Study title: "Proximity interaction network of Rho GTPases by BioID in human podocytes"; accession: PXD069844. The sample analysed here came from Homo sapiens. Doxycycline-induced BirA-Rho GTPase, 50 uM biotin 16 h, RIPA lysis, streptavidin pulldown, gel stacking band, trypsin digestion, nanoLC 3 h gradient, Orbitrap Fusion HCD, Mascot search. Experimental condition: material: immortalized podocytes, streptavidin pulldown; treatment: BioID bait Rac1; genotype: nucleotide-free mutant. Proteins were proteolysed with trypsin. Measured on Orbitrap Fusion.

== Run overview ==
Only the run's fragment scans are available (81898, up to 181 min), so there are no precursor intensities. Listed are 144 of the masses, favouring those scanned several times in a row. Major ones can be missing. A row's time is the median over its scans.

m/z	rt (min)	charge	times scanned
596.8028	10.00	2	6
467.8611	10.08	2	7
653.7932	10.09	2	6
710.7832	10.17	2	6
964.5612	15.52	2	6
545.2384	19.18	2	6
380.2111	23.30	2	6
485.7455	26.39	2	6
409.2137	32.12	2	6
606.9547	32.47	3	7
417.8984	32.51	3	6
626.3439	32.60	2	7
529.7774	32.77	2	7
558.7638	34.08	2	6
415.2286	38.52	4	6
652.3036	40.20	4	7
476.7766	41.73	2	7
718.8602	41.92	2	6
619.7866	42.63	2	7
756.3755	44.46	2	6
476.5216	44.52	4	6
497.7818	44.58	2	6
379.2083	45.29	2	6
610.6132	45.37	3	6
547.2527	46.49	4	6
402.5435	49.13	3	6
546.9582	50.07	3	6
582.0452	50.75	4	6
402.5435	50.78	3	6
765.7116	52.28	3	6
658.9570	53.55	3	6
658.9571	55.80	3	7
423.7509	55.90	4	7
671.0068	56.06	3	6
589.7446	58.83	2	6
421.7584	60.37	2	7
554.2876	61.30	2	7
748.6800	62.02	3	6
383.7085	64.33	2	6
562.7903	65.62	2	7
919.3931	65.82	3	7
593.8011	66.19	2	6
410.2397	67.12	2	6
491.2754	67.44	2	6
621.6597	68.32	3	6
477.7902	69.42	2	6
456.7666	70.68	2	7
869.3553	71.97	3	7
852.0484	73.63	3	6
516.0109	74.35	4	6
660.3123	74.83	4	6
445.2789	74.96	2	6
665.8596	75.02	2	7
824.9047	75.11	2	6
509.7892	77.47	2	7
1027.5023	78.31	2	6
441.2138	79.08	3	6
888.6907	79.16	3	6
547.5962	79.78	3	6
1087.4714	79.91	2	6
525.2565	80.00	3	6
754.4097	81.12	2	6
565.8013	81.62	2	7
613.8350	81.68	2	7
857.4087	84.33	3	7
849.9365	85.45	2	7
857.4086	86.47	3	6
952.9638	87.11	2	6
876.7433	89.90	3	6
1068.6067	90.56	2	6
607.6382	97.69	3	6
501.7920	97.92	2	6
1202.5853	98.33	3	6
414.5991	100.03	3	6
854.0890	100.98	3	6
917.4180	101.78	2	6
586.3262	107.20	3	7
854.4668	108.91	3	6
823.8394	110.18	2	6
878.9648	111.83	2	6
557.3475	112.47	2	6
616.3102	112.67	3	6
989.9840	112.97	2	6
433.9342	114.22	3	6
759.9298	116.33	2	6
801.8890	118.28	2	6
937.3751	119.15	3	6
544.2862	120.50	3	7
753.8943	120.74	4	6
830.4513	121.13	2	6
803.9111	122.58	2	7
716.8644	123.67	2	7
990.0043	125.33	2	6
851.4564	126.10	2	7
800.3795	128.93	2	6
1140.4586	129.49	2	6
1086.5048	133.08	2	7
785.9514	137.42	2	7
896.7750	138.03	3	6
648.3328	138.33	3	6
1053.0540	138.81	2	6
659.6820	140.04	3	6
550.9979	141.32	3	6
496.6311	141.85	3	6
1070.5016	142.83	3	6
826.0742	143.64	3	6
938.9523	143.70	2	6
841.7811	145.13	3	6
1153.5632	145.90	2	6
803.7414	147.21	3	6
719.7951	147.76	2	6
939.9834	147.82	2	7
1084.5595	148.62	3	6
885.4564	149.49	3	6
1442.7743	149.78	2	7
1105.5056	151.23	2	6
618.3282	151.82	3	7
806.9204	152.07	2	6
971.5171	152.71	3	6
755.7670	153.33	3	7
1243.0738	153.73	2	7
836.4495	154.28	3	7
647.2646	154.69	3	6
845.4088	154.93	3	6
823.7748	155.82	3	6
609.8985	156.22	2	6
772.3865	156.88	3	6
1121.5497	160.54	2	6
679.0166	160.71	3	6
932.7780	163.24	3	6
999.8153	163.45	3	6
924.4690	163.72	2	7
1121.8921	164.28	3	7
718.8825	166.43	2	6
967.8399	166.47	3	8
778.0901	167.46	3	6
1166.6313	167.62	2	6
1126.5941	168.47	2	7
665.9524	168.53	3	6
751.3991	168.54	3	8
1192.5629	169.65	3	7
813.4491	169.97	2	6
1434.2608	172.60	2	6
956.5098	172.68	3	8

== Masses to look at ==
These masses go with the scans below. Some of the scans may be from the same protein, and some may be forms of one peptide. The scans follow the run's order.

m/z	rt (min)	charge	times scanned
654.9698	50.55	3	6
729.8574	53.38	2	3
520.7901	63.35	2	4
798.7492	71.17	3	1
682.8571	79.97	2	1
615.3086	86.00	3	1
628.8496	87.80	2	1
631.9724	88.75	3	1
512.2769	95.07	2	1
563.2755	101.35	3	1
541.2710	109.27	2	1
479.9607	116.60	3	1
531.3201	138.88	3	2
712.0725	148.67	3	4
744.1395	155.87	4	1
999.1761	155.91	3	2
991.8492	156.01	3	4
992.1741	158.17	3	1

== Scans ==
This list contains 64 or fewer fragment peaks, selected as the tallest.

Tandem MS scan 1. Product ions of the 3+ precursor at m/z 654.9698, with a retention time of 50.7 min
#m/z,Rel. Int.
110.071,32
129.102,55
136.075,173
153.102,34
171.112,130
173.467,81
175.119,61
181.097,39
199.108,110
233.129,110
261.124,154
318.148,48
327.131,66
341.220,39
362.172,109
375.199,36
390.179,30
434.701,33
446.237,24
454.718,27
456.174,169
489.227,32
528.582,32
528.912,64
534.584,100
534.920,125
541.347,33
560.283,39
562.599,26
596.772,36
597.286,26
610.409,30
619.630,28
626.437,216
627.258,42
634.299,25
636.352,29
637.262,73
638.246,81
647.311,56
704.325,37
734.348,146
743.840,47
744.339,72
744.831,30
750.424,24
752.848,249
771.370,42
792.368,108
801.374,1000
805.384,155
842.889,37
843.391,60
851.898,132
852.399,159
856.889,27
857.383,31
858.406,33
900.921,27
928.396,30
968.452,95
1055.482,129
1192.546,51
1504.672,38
Fragment ions:
y1	175.12
y3	375.20
y4	446.24
y5	560.28
y6	647.31
y7	734.35
y8	805.38
y9	968.45
y10	1055.48
y11	1192.55
y11(2+)	596.77
y13(2+)	704.33
y14	1504.67
y14(2+)	752.85
y15(2+)	801.37
y15(3+)	534.58
y16(2+)	851.90
b2	261.12
b3	362.17
b7	771.37
b8(2+)	454.72
y14-H2O(2+)	743.84
y14-NH3(2+)	744.34
y15-H2O(2+)	792.37
y16-H2O(2+)	842.89
y16-NH3(2+)	843.39
b9-H2O(2+)	489.23
a2	233.13
PT-CO internal	171.11
PT-H2O internal	181.10
PT internal	199.11
PPSQHS internal	634.30
immonium H	110.07
immonium Y	136.08
y15(3+) iso1	534.92
y16(2+) iso1	852.40
Proposed peptides:
1. YPTPPSQHSYASSNAAER (99%)
From: Neurogenic locus notch homolog protein 2 (NOTCH2, Q04721)

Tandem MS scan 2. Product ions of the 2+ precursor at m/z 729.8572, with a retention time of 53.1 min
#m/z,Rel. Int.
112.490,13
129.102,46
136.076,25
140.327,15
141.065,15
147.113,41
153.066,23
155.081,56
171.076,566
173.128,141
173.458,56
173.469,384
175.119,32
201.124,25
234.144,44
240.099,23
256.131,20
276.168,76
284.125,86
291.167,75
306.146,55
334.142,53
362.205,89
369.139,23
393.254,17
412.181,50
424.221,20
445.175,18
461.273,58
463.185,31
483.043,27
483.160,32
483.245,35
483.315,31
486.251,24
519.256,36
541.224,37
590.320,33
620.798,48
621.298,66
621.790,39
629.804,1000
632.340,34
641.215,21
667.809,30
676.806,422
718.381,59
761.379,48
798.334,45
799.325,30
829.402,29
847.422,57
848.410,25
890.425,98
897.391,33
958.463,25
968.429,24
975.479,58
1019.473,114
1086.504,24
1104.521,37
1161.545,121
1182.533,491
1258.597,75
Fragment ions:
y1	147.11
y2	234.14
y3	291.17
y4	362.21
y5	461.27
y6	590.32
y7	718.38
y8	847.42
y9	975.48
y10	1104.52
y11	1161.55
y12	1258.60
y12(2+)	629.80
b2	201.12
y1-H2O	129.10
y8-H2O	829.40
y9-NH3	958.46
y10-H2O	1086.50
y12-H2O(2+)	620.80
a2	173.13
PGE internal	284.13
PGEQE internal	541.22
y12-H2O(2+) iso1	621.30
Proposed peptides:
1. SLPGEQEQEVAGSK (99%)
From: Neurogenic locus notch homolog protein 2 (NOTCH2, Q04721)

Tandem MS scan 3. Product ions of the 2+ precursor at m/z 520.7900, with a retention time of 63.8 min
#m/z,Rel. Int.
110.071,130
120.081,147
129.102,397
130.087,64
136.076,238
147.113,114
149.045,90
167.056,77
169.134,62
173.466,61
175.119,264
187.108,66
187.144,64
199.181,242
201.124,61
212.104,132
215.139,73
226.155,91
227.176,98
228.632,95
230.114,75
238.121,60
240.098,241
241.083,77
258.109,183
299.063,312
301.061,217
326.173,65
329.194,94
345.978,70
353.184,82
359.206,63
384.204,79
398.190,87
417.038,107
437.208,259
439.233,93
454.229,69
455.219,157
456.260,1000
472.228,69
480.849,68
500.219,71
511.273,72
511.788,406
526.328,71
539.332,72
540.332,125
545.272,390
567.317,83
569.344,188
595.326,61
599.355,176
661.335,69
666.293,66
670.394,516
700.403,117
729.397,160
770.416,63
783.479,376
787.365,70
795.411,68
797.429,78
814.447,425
Fragment ions:
y1	175.12
y3	359.21
y4	456.26
y4(2+)	228.63
y5	569.34
y6	670.39
y7	783.48
b2	258.11
y4-NH3	439.23
b2-H2O	240.10
b2-NH3	241.08
b3-H2O	353.18
b4-H2O	454.23
b4-NH3	455.22
b5-H2O	567.32
a2	230.11
prec-H2O(2+)	511.79
IT-CO internal	187.14
IT internal	215.14
Proposed peptides:
1. QEITLPPSR (99%)
From: Cell surface glycoprotein MUC18 (MCAM, P43121)

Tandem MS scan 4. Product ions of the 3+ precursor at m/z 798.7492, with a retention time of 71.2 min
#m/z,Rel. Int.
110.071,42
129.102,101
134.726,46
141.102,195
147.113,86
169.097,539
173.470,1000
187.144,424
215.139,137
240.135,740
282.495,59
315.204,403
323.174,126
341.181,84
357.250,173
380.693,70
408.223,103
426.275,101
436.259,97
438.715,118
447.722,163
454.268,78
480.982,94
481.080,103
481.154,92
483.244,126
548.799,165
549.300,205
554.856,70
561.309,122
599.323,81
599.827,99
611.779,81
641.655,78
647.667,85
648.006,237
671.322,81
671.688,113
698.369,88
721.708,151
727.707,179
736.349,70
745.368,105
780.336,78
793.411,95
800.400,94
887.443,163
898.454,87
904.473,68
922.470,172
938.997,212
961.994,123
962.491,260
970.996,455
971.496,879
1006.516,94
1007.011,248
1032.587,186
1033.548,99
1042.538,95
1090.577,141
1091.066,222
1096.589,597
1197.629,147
Fragment ions:
y1	147.11
y3	315.20
y5	561.31
y6	698.37
y10	1096.59
y10(2+)	548.80
y11(2+)	599.32
y18(2+)	922.47
y19(2+)	971.00
y20(2+)	1006.52
b2	215.14
b5	454.27
y1-H2O	129.10
y10-CH4SO	1032.59
y19-CH4SO(2+)	939.00
y19-H2O(2+)	961.99
y19-NH3(2+)	962.49
b5-H2O	436.26
a2	187.14
a5	426.28
prec(2+)	1197.63
PAA internal	240.14
immonium H	110.07
y10(2+) iso1	549.30
y11(2+) iso1	599.83
y19(2+) iso1	971.50
Proposed peptides:
1. TLPAAPASTNTTATPSLTHM(ox)VPAK (90%)
From: Phosphatase and actin regulator 4 (PHACTR4, Q8IZ21)

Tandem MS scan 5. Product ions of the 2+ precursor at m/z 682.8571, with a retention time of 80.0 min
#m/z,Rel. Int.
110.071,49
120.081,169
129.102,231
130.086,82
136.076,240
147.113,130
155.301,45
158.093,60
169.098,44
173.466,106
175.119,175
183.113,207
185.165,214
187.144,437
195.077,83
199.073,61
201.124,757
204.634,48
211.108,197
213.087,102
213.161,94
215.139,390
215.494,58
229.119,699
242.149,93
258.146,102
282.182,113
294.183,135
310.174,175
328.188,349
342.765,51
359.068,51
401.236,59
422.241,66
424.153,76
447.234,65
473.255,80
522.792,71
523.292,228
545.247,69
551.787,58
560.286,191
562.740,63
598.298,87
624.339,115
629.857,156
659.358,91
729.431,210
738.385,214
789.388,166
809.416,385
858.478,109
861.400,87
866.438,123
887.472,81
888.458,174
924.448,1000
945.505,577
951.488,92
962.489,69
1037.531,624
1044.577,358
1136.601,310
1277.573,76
Fragment ions:
y1	147.11
y2	294.18
y3	422.24
y4	523.29
y5	624.34
y6	738.39
y7	809.42
y8	924.45
y9	1037.53
y10	1136.60
b2	229.12
b3	328.19
y1-H2O	129.10
y1-NH3	130.09
y10-NH3(2+)	560.29
b2-H2O	211.11
b3-H2O	310.17
a2	201.12
VL-CO internal	185.17
VL internal	213.16
immonium F	120.08
Proposed peptides:
1. EVVLDANTTQFK (99%)
From: 1-phosphatidylinositol 4,5-bisphosphate phosphodiesterase beta-3 (PLCB3, Q01970)

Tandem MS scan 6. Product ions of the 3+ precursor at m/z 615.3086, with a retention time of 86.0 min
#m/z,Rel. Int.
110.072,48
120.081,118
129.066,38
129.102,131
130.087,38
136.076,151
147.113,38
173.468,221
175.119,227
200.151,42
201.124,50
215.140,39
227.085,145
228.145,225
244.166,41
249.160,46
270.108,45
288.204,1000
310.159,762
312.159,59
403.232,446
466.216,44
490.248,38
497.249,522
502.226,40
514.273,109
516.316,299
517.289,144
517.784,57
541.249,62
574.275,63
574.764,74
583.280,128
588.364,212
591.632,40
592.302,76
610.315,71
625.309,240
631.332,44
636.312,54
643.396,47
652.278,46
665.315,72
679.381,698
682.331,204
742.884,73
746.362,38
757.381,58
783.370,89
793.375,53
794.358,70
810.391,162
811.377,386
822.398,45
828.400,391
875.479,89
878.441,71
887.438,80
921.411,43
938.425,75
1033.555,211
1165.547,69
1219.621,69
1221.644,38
Fragment ions:
y1	175.12
y2	288.20
y3	403.23
y4	516.32
y5	679.38
y6	1033.56
y8	1219.62
y8(2+)	610.32
b2	228.15
b5	497.25
b6	625.31
b7	682.33
b8	811.38
b9	1165.55
b9(2+)	583.28
b9-H2O(2+)	574.28
b9-NH3(2+)	574.76
a2	200.15
PGD internal	270.11
GEK(bio) internal	541.25
K(bio)YI internal	631.33
K(bio)YID internal	746.36
immonium Y	136.08
Proposed peptides:
1. RAPGDQGEK(bio)YIDLR (90%)
From: Cell surface glycoprotein MUC18 (MCAM, P43121)

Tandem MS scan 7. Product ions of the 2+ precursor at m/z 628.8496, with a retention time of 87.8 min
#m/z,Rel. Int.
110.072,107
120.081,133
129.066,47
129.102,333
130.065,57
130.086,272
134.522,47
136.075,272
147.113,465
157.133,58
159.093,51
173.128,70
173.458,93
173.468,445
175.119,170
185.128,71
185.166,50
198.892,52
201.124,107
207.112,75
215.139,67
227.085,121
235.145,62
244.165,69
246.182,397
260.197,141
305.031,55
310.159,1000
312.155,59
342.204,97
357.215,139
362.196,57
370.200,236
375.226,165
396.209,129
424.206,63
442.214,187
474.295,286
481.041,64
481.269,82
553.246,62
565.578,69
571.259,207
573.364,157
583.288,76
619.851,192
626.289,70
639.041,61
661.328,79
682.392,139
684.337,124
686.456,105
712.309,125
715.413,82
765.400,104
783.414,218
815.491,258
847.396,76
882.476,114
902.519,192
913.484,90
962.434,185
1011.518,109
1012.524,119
Fragment ions:
y1	147.11
y2	246.18
y3	375.23
y4	474.30
y5	573.36
y6	686.46
y7	815.49
y8	902.52
b2	442.21
b3	571.26
b4	684.34
b5	783.41
b6	882.48
b7	1011.52
y1-H2O	129.10
y1-NH3	130.09
y3-H2O	357.22
b2-H2O	424.21
b3-H2O	553.25
b5-H2O	765.40
prec-H2O(2+)	619.85
ELV internal	342.20
b7 iso1	1012.52
Proposed peptides:
1. K(bio)SELVVEVK (90%)
From: Cell surface glycoprotein MUC18 (MCAM, P43121)

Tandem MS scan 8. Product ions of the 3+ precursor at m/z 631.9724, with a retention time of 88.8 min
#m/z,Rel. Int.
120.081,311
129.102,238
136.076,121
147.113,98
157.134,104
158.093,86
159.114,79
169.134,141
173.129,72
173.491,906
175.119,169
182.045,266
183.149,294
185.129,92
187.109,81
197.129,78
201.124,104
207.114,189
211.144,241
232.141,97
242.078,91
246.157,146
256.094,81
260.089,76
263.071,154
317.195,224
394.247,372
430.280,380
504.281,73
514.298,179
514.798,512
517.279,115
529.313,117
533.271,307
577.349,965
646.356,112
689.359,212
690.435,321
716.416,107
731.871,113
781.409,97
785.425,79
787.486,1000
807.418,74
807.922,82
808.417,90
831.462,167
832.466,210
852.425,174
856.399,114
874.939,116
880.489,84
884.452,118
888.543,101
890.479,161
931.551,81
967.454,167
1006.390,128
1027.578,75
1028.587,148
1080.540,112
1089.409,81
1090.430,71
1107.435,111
Fragment ions:
y1	175.12
y2	246.16
y3	317.20
y4	430.28
y5	577.35
y6	690.44
y7	787.49
y7(2+)	394.25
y8	888.54
b2	263.07
b8	1006.39
b9	1107.44
y1-NH3	158.09
y14-H2O(2+)	807.42
y14-NH3(2+)	807.92
immonium F	120.08
y14-NH3(2+) iso1	808.42
Proposed peptides:
1. DM(ox)QDNKEETPLFLAAR (99%)
From: Neurogenic locus notch homolog protein 2 (NOTCH2, Q04721)

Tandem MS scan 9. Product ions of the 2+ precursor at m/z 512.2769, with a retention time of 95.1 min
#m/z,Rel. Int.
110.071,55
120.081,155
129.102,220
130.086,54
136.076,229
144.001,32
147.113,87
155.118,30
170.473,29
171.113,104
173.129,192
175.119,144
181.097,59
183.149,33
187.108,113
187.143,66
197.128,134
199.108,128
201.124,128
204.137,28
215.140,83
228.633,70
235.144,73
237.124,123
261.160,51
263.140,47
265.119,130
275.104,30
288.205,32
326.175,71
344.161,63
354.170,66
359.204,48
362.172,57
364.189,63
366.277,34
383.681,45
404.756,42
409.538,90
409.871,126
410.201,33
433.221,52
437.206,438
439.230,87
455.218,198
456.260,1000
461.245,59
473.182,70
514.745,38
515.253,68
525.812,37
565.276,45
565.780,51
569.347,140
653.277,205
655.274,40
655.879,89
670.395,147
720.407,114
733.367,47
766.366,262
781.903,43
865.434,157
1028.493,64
Against scan 3, the neutral mass is about 17.03 Da lighter. Recurring here: scan 3's y1, y3, y4, y4(2+), y5 and y6.
Fragment ions:
y1	175.12
y3	359.20
y4	456.26
y4(2+)	228.63
y5	569.35
y6	670.40
b3	354.17
b4	455.22
y4-NH3	439.23
b4-H2O	437.21
a3	326.18
Proposed peptides:
1. (pyro)-QEITLPPSR (99%)
From: Cell surface glycoprotein MUC18 (MCAM, P43121)

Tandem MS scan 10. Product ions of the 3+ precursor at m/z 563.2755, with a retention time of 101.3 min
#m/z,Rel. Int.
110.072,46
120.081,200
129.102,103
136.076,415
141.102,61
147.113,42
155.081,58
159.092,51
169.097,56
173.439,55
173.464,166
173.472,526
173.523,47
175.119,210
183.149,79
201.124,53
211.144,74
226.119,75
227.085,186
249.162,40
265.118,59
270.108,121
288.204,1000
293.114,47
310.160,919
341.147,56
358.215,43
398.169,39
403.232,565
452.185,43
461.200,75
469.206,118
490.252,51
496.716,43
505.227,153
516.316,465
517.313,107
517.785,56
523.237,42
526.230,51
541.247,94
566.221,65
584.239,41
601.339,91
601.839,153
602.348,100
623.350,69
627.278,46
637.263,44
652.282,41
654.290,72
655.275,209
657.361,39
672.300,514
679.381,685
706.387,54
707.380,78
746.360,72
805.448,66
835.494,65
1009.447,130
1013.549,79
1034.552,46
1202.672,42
Relative to scan 6, the neutral mass is about 156.10 Da lighter. The peaks in common include scan 6's y1, y2, y3, y4 and y5. Shifted by that mass: scan 6's b5 to 341.15 (b4 here), b6 to 469.21 (b5 here), b7 to 526.23 (b6 here), b8 to 655.28 (b7 here), b9 to 1009.45 (b8 here).
Fragment ions:
y1	175.12
y2	288.20
y3	403.23
y4	516.32
y5	679.38
b2	169.10
b3	226.12
b4	341.15
b5	469.21
b6	526.23
b7	655.28
b8	1009.45
b8(2+)	505.23
b5-NH3	452.19
b7-H2O	637.26
b8-NH3(2+)	496.72
a2	141.10
a7	627.28
PG internal	155.08
PGD internal	270.11
PGDQ internal	398.17
GEK(bio)-H2O internal	523.24
GEK(bio) internal	541.25
K(bio)YID internal	746.36
immonium Y	136.08
Proposed peptides:
1. APGDQGEK(bio)YIDLR (90%)
From: Cell surface glycoprotein MUC18 (MCAM, P43121)

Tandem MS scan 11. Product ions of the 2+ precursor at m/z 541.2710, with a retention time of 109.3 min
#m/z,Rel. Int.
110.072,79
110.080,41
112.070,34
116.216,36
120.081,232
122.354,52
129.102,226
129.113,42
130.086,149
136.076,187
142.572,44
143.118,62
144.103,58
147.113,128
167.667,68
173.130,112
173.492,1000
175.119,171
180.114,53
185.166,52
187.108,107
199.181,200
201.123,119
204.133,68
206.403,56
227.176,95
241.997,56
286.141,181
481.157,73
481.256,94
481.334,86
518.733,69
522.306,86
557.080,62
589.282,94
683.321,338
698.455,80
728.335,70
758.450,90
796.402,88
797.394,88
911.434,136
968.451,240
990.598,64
Fragment ions:
y1	175.12
y4	522.31
y5	683.32
y6	796.40
y7	911.43
y8	968.45
b3	286.14
a2	143.12
immonium F	120.08
immonium R	129.11
Proposed peptides:
1. LGDIC(cm)FSLR (99%)
From: Synaptotagmin-1 (SYT1, P21579) (or a close relative)

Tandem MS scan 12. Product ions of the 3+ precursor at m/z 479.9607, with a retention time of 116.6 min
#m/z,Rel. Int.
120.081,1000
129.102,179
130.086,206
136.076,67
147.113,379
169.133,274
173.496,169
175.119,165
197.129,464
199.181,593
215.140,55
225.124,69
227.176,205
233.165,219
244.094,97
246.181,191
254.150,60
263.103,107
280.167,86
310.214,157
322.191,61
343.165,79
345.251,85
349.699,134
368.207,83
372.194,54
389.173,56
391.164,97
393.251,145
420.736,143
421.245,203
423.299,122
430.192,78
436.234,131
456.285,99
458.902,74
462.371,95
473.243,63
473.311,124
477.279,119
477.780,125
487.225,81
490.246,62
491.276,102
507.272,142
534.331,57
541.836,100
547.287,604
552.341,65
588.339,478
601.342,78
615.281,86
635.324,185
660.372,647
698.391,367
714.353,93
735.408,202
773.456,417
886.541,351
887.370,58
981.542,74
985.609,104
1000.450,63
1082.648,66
Fragment ions:
y1	175.12
y4	547.29
y5	660.37
y6	773.46
y7	886.54
y8	985.61
y9(2+)	541.84
b2	227.18
b5	552.34
y3-NH3	473.24
b5-H2O	534.33
a2	199.18
PVL internal	310.21
PVLL internal	423.30
Proposed peptides:
1. LLEPVLLLGK(cm)ER (70%)
2. other (30%)
From: Small ribosomal subunit protein uS9 (RPS16, P62249), if the peptide is right

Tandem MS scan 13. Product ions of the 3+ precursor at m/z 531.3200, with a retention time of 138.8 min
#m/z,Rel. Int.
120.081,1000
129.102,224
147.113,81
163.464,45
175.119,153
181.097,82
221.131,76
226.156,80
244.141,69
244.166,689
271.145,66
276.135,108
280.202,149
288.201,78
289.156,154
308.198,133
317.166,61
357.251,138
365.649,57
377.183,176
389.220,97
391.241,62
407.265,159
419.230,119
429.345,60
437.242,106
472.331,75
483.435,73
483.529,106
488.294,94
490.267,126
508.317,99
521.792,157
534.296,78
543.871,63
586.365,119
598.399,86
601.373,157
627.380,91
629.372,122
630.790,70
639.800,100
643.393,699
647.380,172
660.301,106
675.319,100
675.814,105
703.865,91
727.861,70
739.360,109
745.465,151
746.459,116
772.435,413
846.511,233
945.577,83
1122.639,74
Fragment ions:
y1	147.11
y2	244.17
y3	357.25
y5	598.40
y6	745.47
y7	846.51
y8	945.58
b4	437.24
b5	534.30
b6	647.38
b7	746.46
b10	1122.64
y1-H2O	129.10
y2-H2O	226.16
b4-H2O	419.23
b6-H2O	629.37
PLP internal	308.20
TFQ internal	377.18
FQL internal	389.22
PPIV internal	407.27
TFQL internal	490.27
PPIVT internal	508.32
immonium F	120.08
Proposed peptides:
1. EPLPPIVTFQLIPK (99%)
From: Neurogenic locus notch homolog protein 2 (NOTCH2, Q04721)

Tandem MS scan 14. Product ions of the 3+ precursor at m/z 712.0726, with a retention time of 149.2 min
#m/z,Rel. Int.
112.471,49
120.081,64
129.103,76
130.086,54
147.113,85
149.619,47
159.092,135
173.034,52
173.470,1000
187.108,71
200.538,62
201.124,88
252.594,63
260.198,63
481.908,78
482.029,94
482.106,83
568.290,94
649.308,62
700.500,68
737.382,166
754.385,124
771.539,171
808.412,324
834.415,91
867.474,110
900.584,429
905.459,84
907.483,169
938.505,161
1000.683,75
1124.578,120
Fragment ions:
y1	147.11
y2	260.20
y6	700.50
y7	771.54
y8	900.58
b7	737.38
b8	808.41
b9	907.48
b11(2+)	568.29
y1-H2O	129.10
y1-NH3	130.09
immonium W	159.09
Proposed peptides:
1. SALHWAAAVNNVEATLLLLK (90%)
From: Neurogenic locus notch homolog protein 2 (NOTCH2, Q04721)

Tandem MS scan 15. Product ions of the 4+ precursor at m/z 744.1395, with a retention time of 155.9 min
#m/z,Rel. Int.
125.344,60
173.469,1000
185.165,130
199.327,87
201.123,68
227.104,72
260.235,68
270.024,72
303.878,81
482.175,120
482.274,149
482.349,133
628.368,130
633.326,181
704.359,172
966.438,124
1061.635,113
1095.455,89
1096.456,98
Fragment ions:
y6	633.33
y7	704.36
y9	966.44
y10	1095.46
b6	628.37
a2	185.17
y10 iso1	1096.46
Proposed peptides:
1. VLSTLNVLVTPELLETGVEC(cm)TASNDLGK (60%)
2. other (40%)
From: Cell surface glycoprotein MUC18 (MCAM, P43121), if the peptide is right

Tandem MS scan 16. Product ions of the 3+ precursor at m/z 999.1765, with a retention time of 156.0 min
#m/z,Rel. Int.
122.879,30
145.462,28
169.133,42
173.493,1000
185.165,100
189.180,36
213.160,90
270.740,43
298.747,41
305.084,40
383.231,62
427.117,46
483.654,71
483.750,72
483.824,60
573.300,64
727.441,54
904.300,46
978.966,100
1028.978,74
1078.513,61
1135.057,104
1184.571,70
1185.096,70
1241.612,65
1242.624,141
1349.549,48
Fragment ions:
y19(2+)	1028.98
y20(2+)	1078.51
y21(2+)	1135.06
y23(2+)	1241.61
b2	213.16
b7	727.44
b4-H2O	383.23
a2	185.17
Proposed peptides:
1. VLSTLNVLVTPELLETGVEC(cm)TASNDLGK and a sodium ion in place of a proton (+21.982 Da), position not fixed by the fragments (40%)
2. other (60%)
From: Cell surface glycoprotein MUC18 (MCAM, P43121), if the peptide is right

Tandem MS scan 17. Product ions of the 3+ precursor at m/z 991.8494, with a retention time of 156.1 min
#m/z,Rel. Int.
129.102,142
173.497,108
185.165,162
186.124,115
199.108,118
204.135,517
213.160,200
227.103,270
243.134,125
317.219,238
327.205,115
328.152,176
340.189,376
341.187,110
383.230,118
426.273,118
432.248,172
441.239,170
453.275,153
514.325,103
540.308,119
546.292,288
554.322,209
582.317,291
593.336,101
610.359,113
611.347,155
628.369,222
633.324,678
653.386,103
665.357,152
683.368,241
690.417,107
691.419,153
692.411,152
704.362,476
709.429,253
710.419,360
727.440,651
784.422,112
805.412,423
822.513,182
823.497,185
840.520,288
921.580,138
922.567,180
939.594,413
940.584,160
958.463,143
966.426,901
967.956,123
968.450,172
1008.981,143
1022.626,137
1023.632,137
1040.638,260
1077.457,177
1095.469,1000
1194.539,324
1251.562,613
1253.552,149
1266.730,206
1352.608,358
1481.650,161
Fragment ions:
y2	204.14
y3	317.22
y4	432.25
y5	546.29
y6	633.32
y7	704.36
y8	805.41
y9	966.43
y10	1095.47
y11	1194.54
y12	1251.56
y13	1352.61
y14	1481.65
b2	213.16
b5	514.33
b6	628.37
b7	727.44
b8	840.52
b9	939.59
b10	1040.64
b12	1266.73
y1-H2O	129.10
y2-H2O	186.12
y10-H2O	1077.46
y18-H2O(2+)	958.46
y19-H2O(2+)	1008.98
b4-H2O	383.23
b6-H2O	610.36
b6-NH3	611.35
b7-H2O	709.43
b7-NH3	710.42
b8-H2O	822.51
b8-NH3	823.50
b9-H2O	921.58
b9-NH3	922.57
b10-H2O	1022.63
a2	185.17
TP internal	199.11
PE internal	227.10
EL internal	243.13
LNV internal	327.21
TPE internal	328.15
PEL internal	340.19
NVLV internal	426.27
TPEL internal	441.24
PELL internal	453.28
PELLE internal	582.32
PELLET internal	683.37
b10-H2O iso1	1023.63
Proposed peptides:
1. VLSTLNVLVTPELLETGVEC(cm)TASNDLGK (99%)
From: Cell surface glycoprotein MUC18 (MCAM, P43121)

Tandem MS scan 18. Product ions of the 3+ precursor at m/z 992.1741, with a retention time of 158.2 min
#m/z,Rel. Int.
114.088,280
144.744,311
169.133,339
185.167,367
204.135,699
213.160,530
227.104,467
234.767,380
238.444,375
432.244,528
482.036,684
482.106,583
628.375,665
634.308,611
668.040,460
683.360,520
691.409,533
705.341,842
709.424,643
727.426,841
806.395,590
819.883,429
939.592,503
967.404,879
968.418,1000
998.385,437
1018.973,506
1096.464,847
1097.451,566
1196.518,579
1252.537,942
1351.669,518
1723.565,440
Against scan 17, this peptide measures about 0.97 Da heavier. Recurring here: scan 17's b2, b6, b7, b9, y2 and y4. Moved by the same mass: scan 17's y6 to 634.31, y7 to 705.34, y8 to 806.40, y9 to 967.40, y10 to 1096.46.
Fragment ions:
y2	204.14
y4	432.24
y6	634.31
y7	705.34
y8	806.40
y9	967.40
y10	1096.46
y12	1252.54
b2	213.16
b6	628.38
b7	727.43
b9	939.59
b7-H2O	709.42
a2	185.17
PE internal	227.10
PELLET internal	683.36
Proposed peptides:
1. VLSTLNVLVTPELLETGVEC(cm)TASN(deam)DLGK (90%)
From: Cell surface glycoprotein MUC18 (MCAM, P43121)

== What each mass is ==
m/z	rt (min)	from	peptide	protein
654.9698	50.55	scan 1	YPTPPSQHSYASSNAAER	NOTCH2
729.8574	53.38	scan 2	SLPGEQEQEVAGSK	NOTCH2
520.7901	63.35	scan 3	QEITLPPSR	MCAM
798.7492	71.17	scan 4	TLPAAPASTNTTATPSLTHM(ox)VPAK	PHACTR4
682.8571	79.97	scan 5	EVVLDANTTQFK	PLCB3
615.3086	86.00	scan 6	RAPGDQGEK(bio)YIDLR	MCAM
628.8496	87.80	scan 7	K(bio)SELVVEVK	MCAM
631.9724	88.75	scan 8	DM(ox)QDNKEETPLFLAAR	NOTCH2
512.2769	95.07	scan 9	(pyro)-QEITLPPSR	MCAM
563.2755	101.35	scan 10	APGDQGEK(bio)YIDLR	MCAM
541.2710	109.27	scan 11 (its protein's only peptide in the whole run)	LGDIC(cm)FSLR	SYT1 (or a close relative) (rests on one peptide)
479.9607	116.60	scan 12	LLEPVLLLGK(cm)ER (uncertain)	RPS16, if the peptide is right
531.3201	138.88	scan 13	EPLPPIVTFQLIPK	NOTCH2
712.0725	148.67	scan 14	SALHWAAAVNNVEATLLLLK	NOTCH2
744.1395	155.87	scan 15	VLSTLNVLVTPELLETGVEC(cm)TASNDLGK (uncertain)	MCAM, if the peptide is right
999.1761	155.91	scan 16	VLSTLNVLVTPELLETGVEC(cm)TASNDLGK with a sodium ion in place of a proton (+21.982 Da) (unlocalised) (only a guess)	MCAM, if the peptide is right
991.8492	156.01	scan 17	VLSTLNVLVTPELLETGVEC(cm)TASNDLGK	MCAM
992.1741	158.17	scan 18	VLSTLNVLVTPELLETGVEC(cm)TASN(deam)DLGK	MCAM

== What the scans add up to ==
- Scans 1, 2, 8, 13 and 14: 5 peptides of Neurogenic locus notch homolog protein 2 (NOTCH2, Q04721). These scans cover residues 1609-1622, 1979-1998, 2004-2019, 2299-2312 and 2383-2400 of its 2471 residues.
- Scans 3, 6, 7, 9, 10, 17 and 18: 5 peptides of Cell surface glycoprotein MUC18 (MCAM, P43121). These scans cover residues 480-507, 596-613 and 632-645 of its 646 residues. Scans 15 and 16 may belong here too.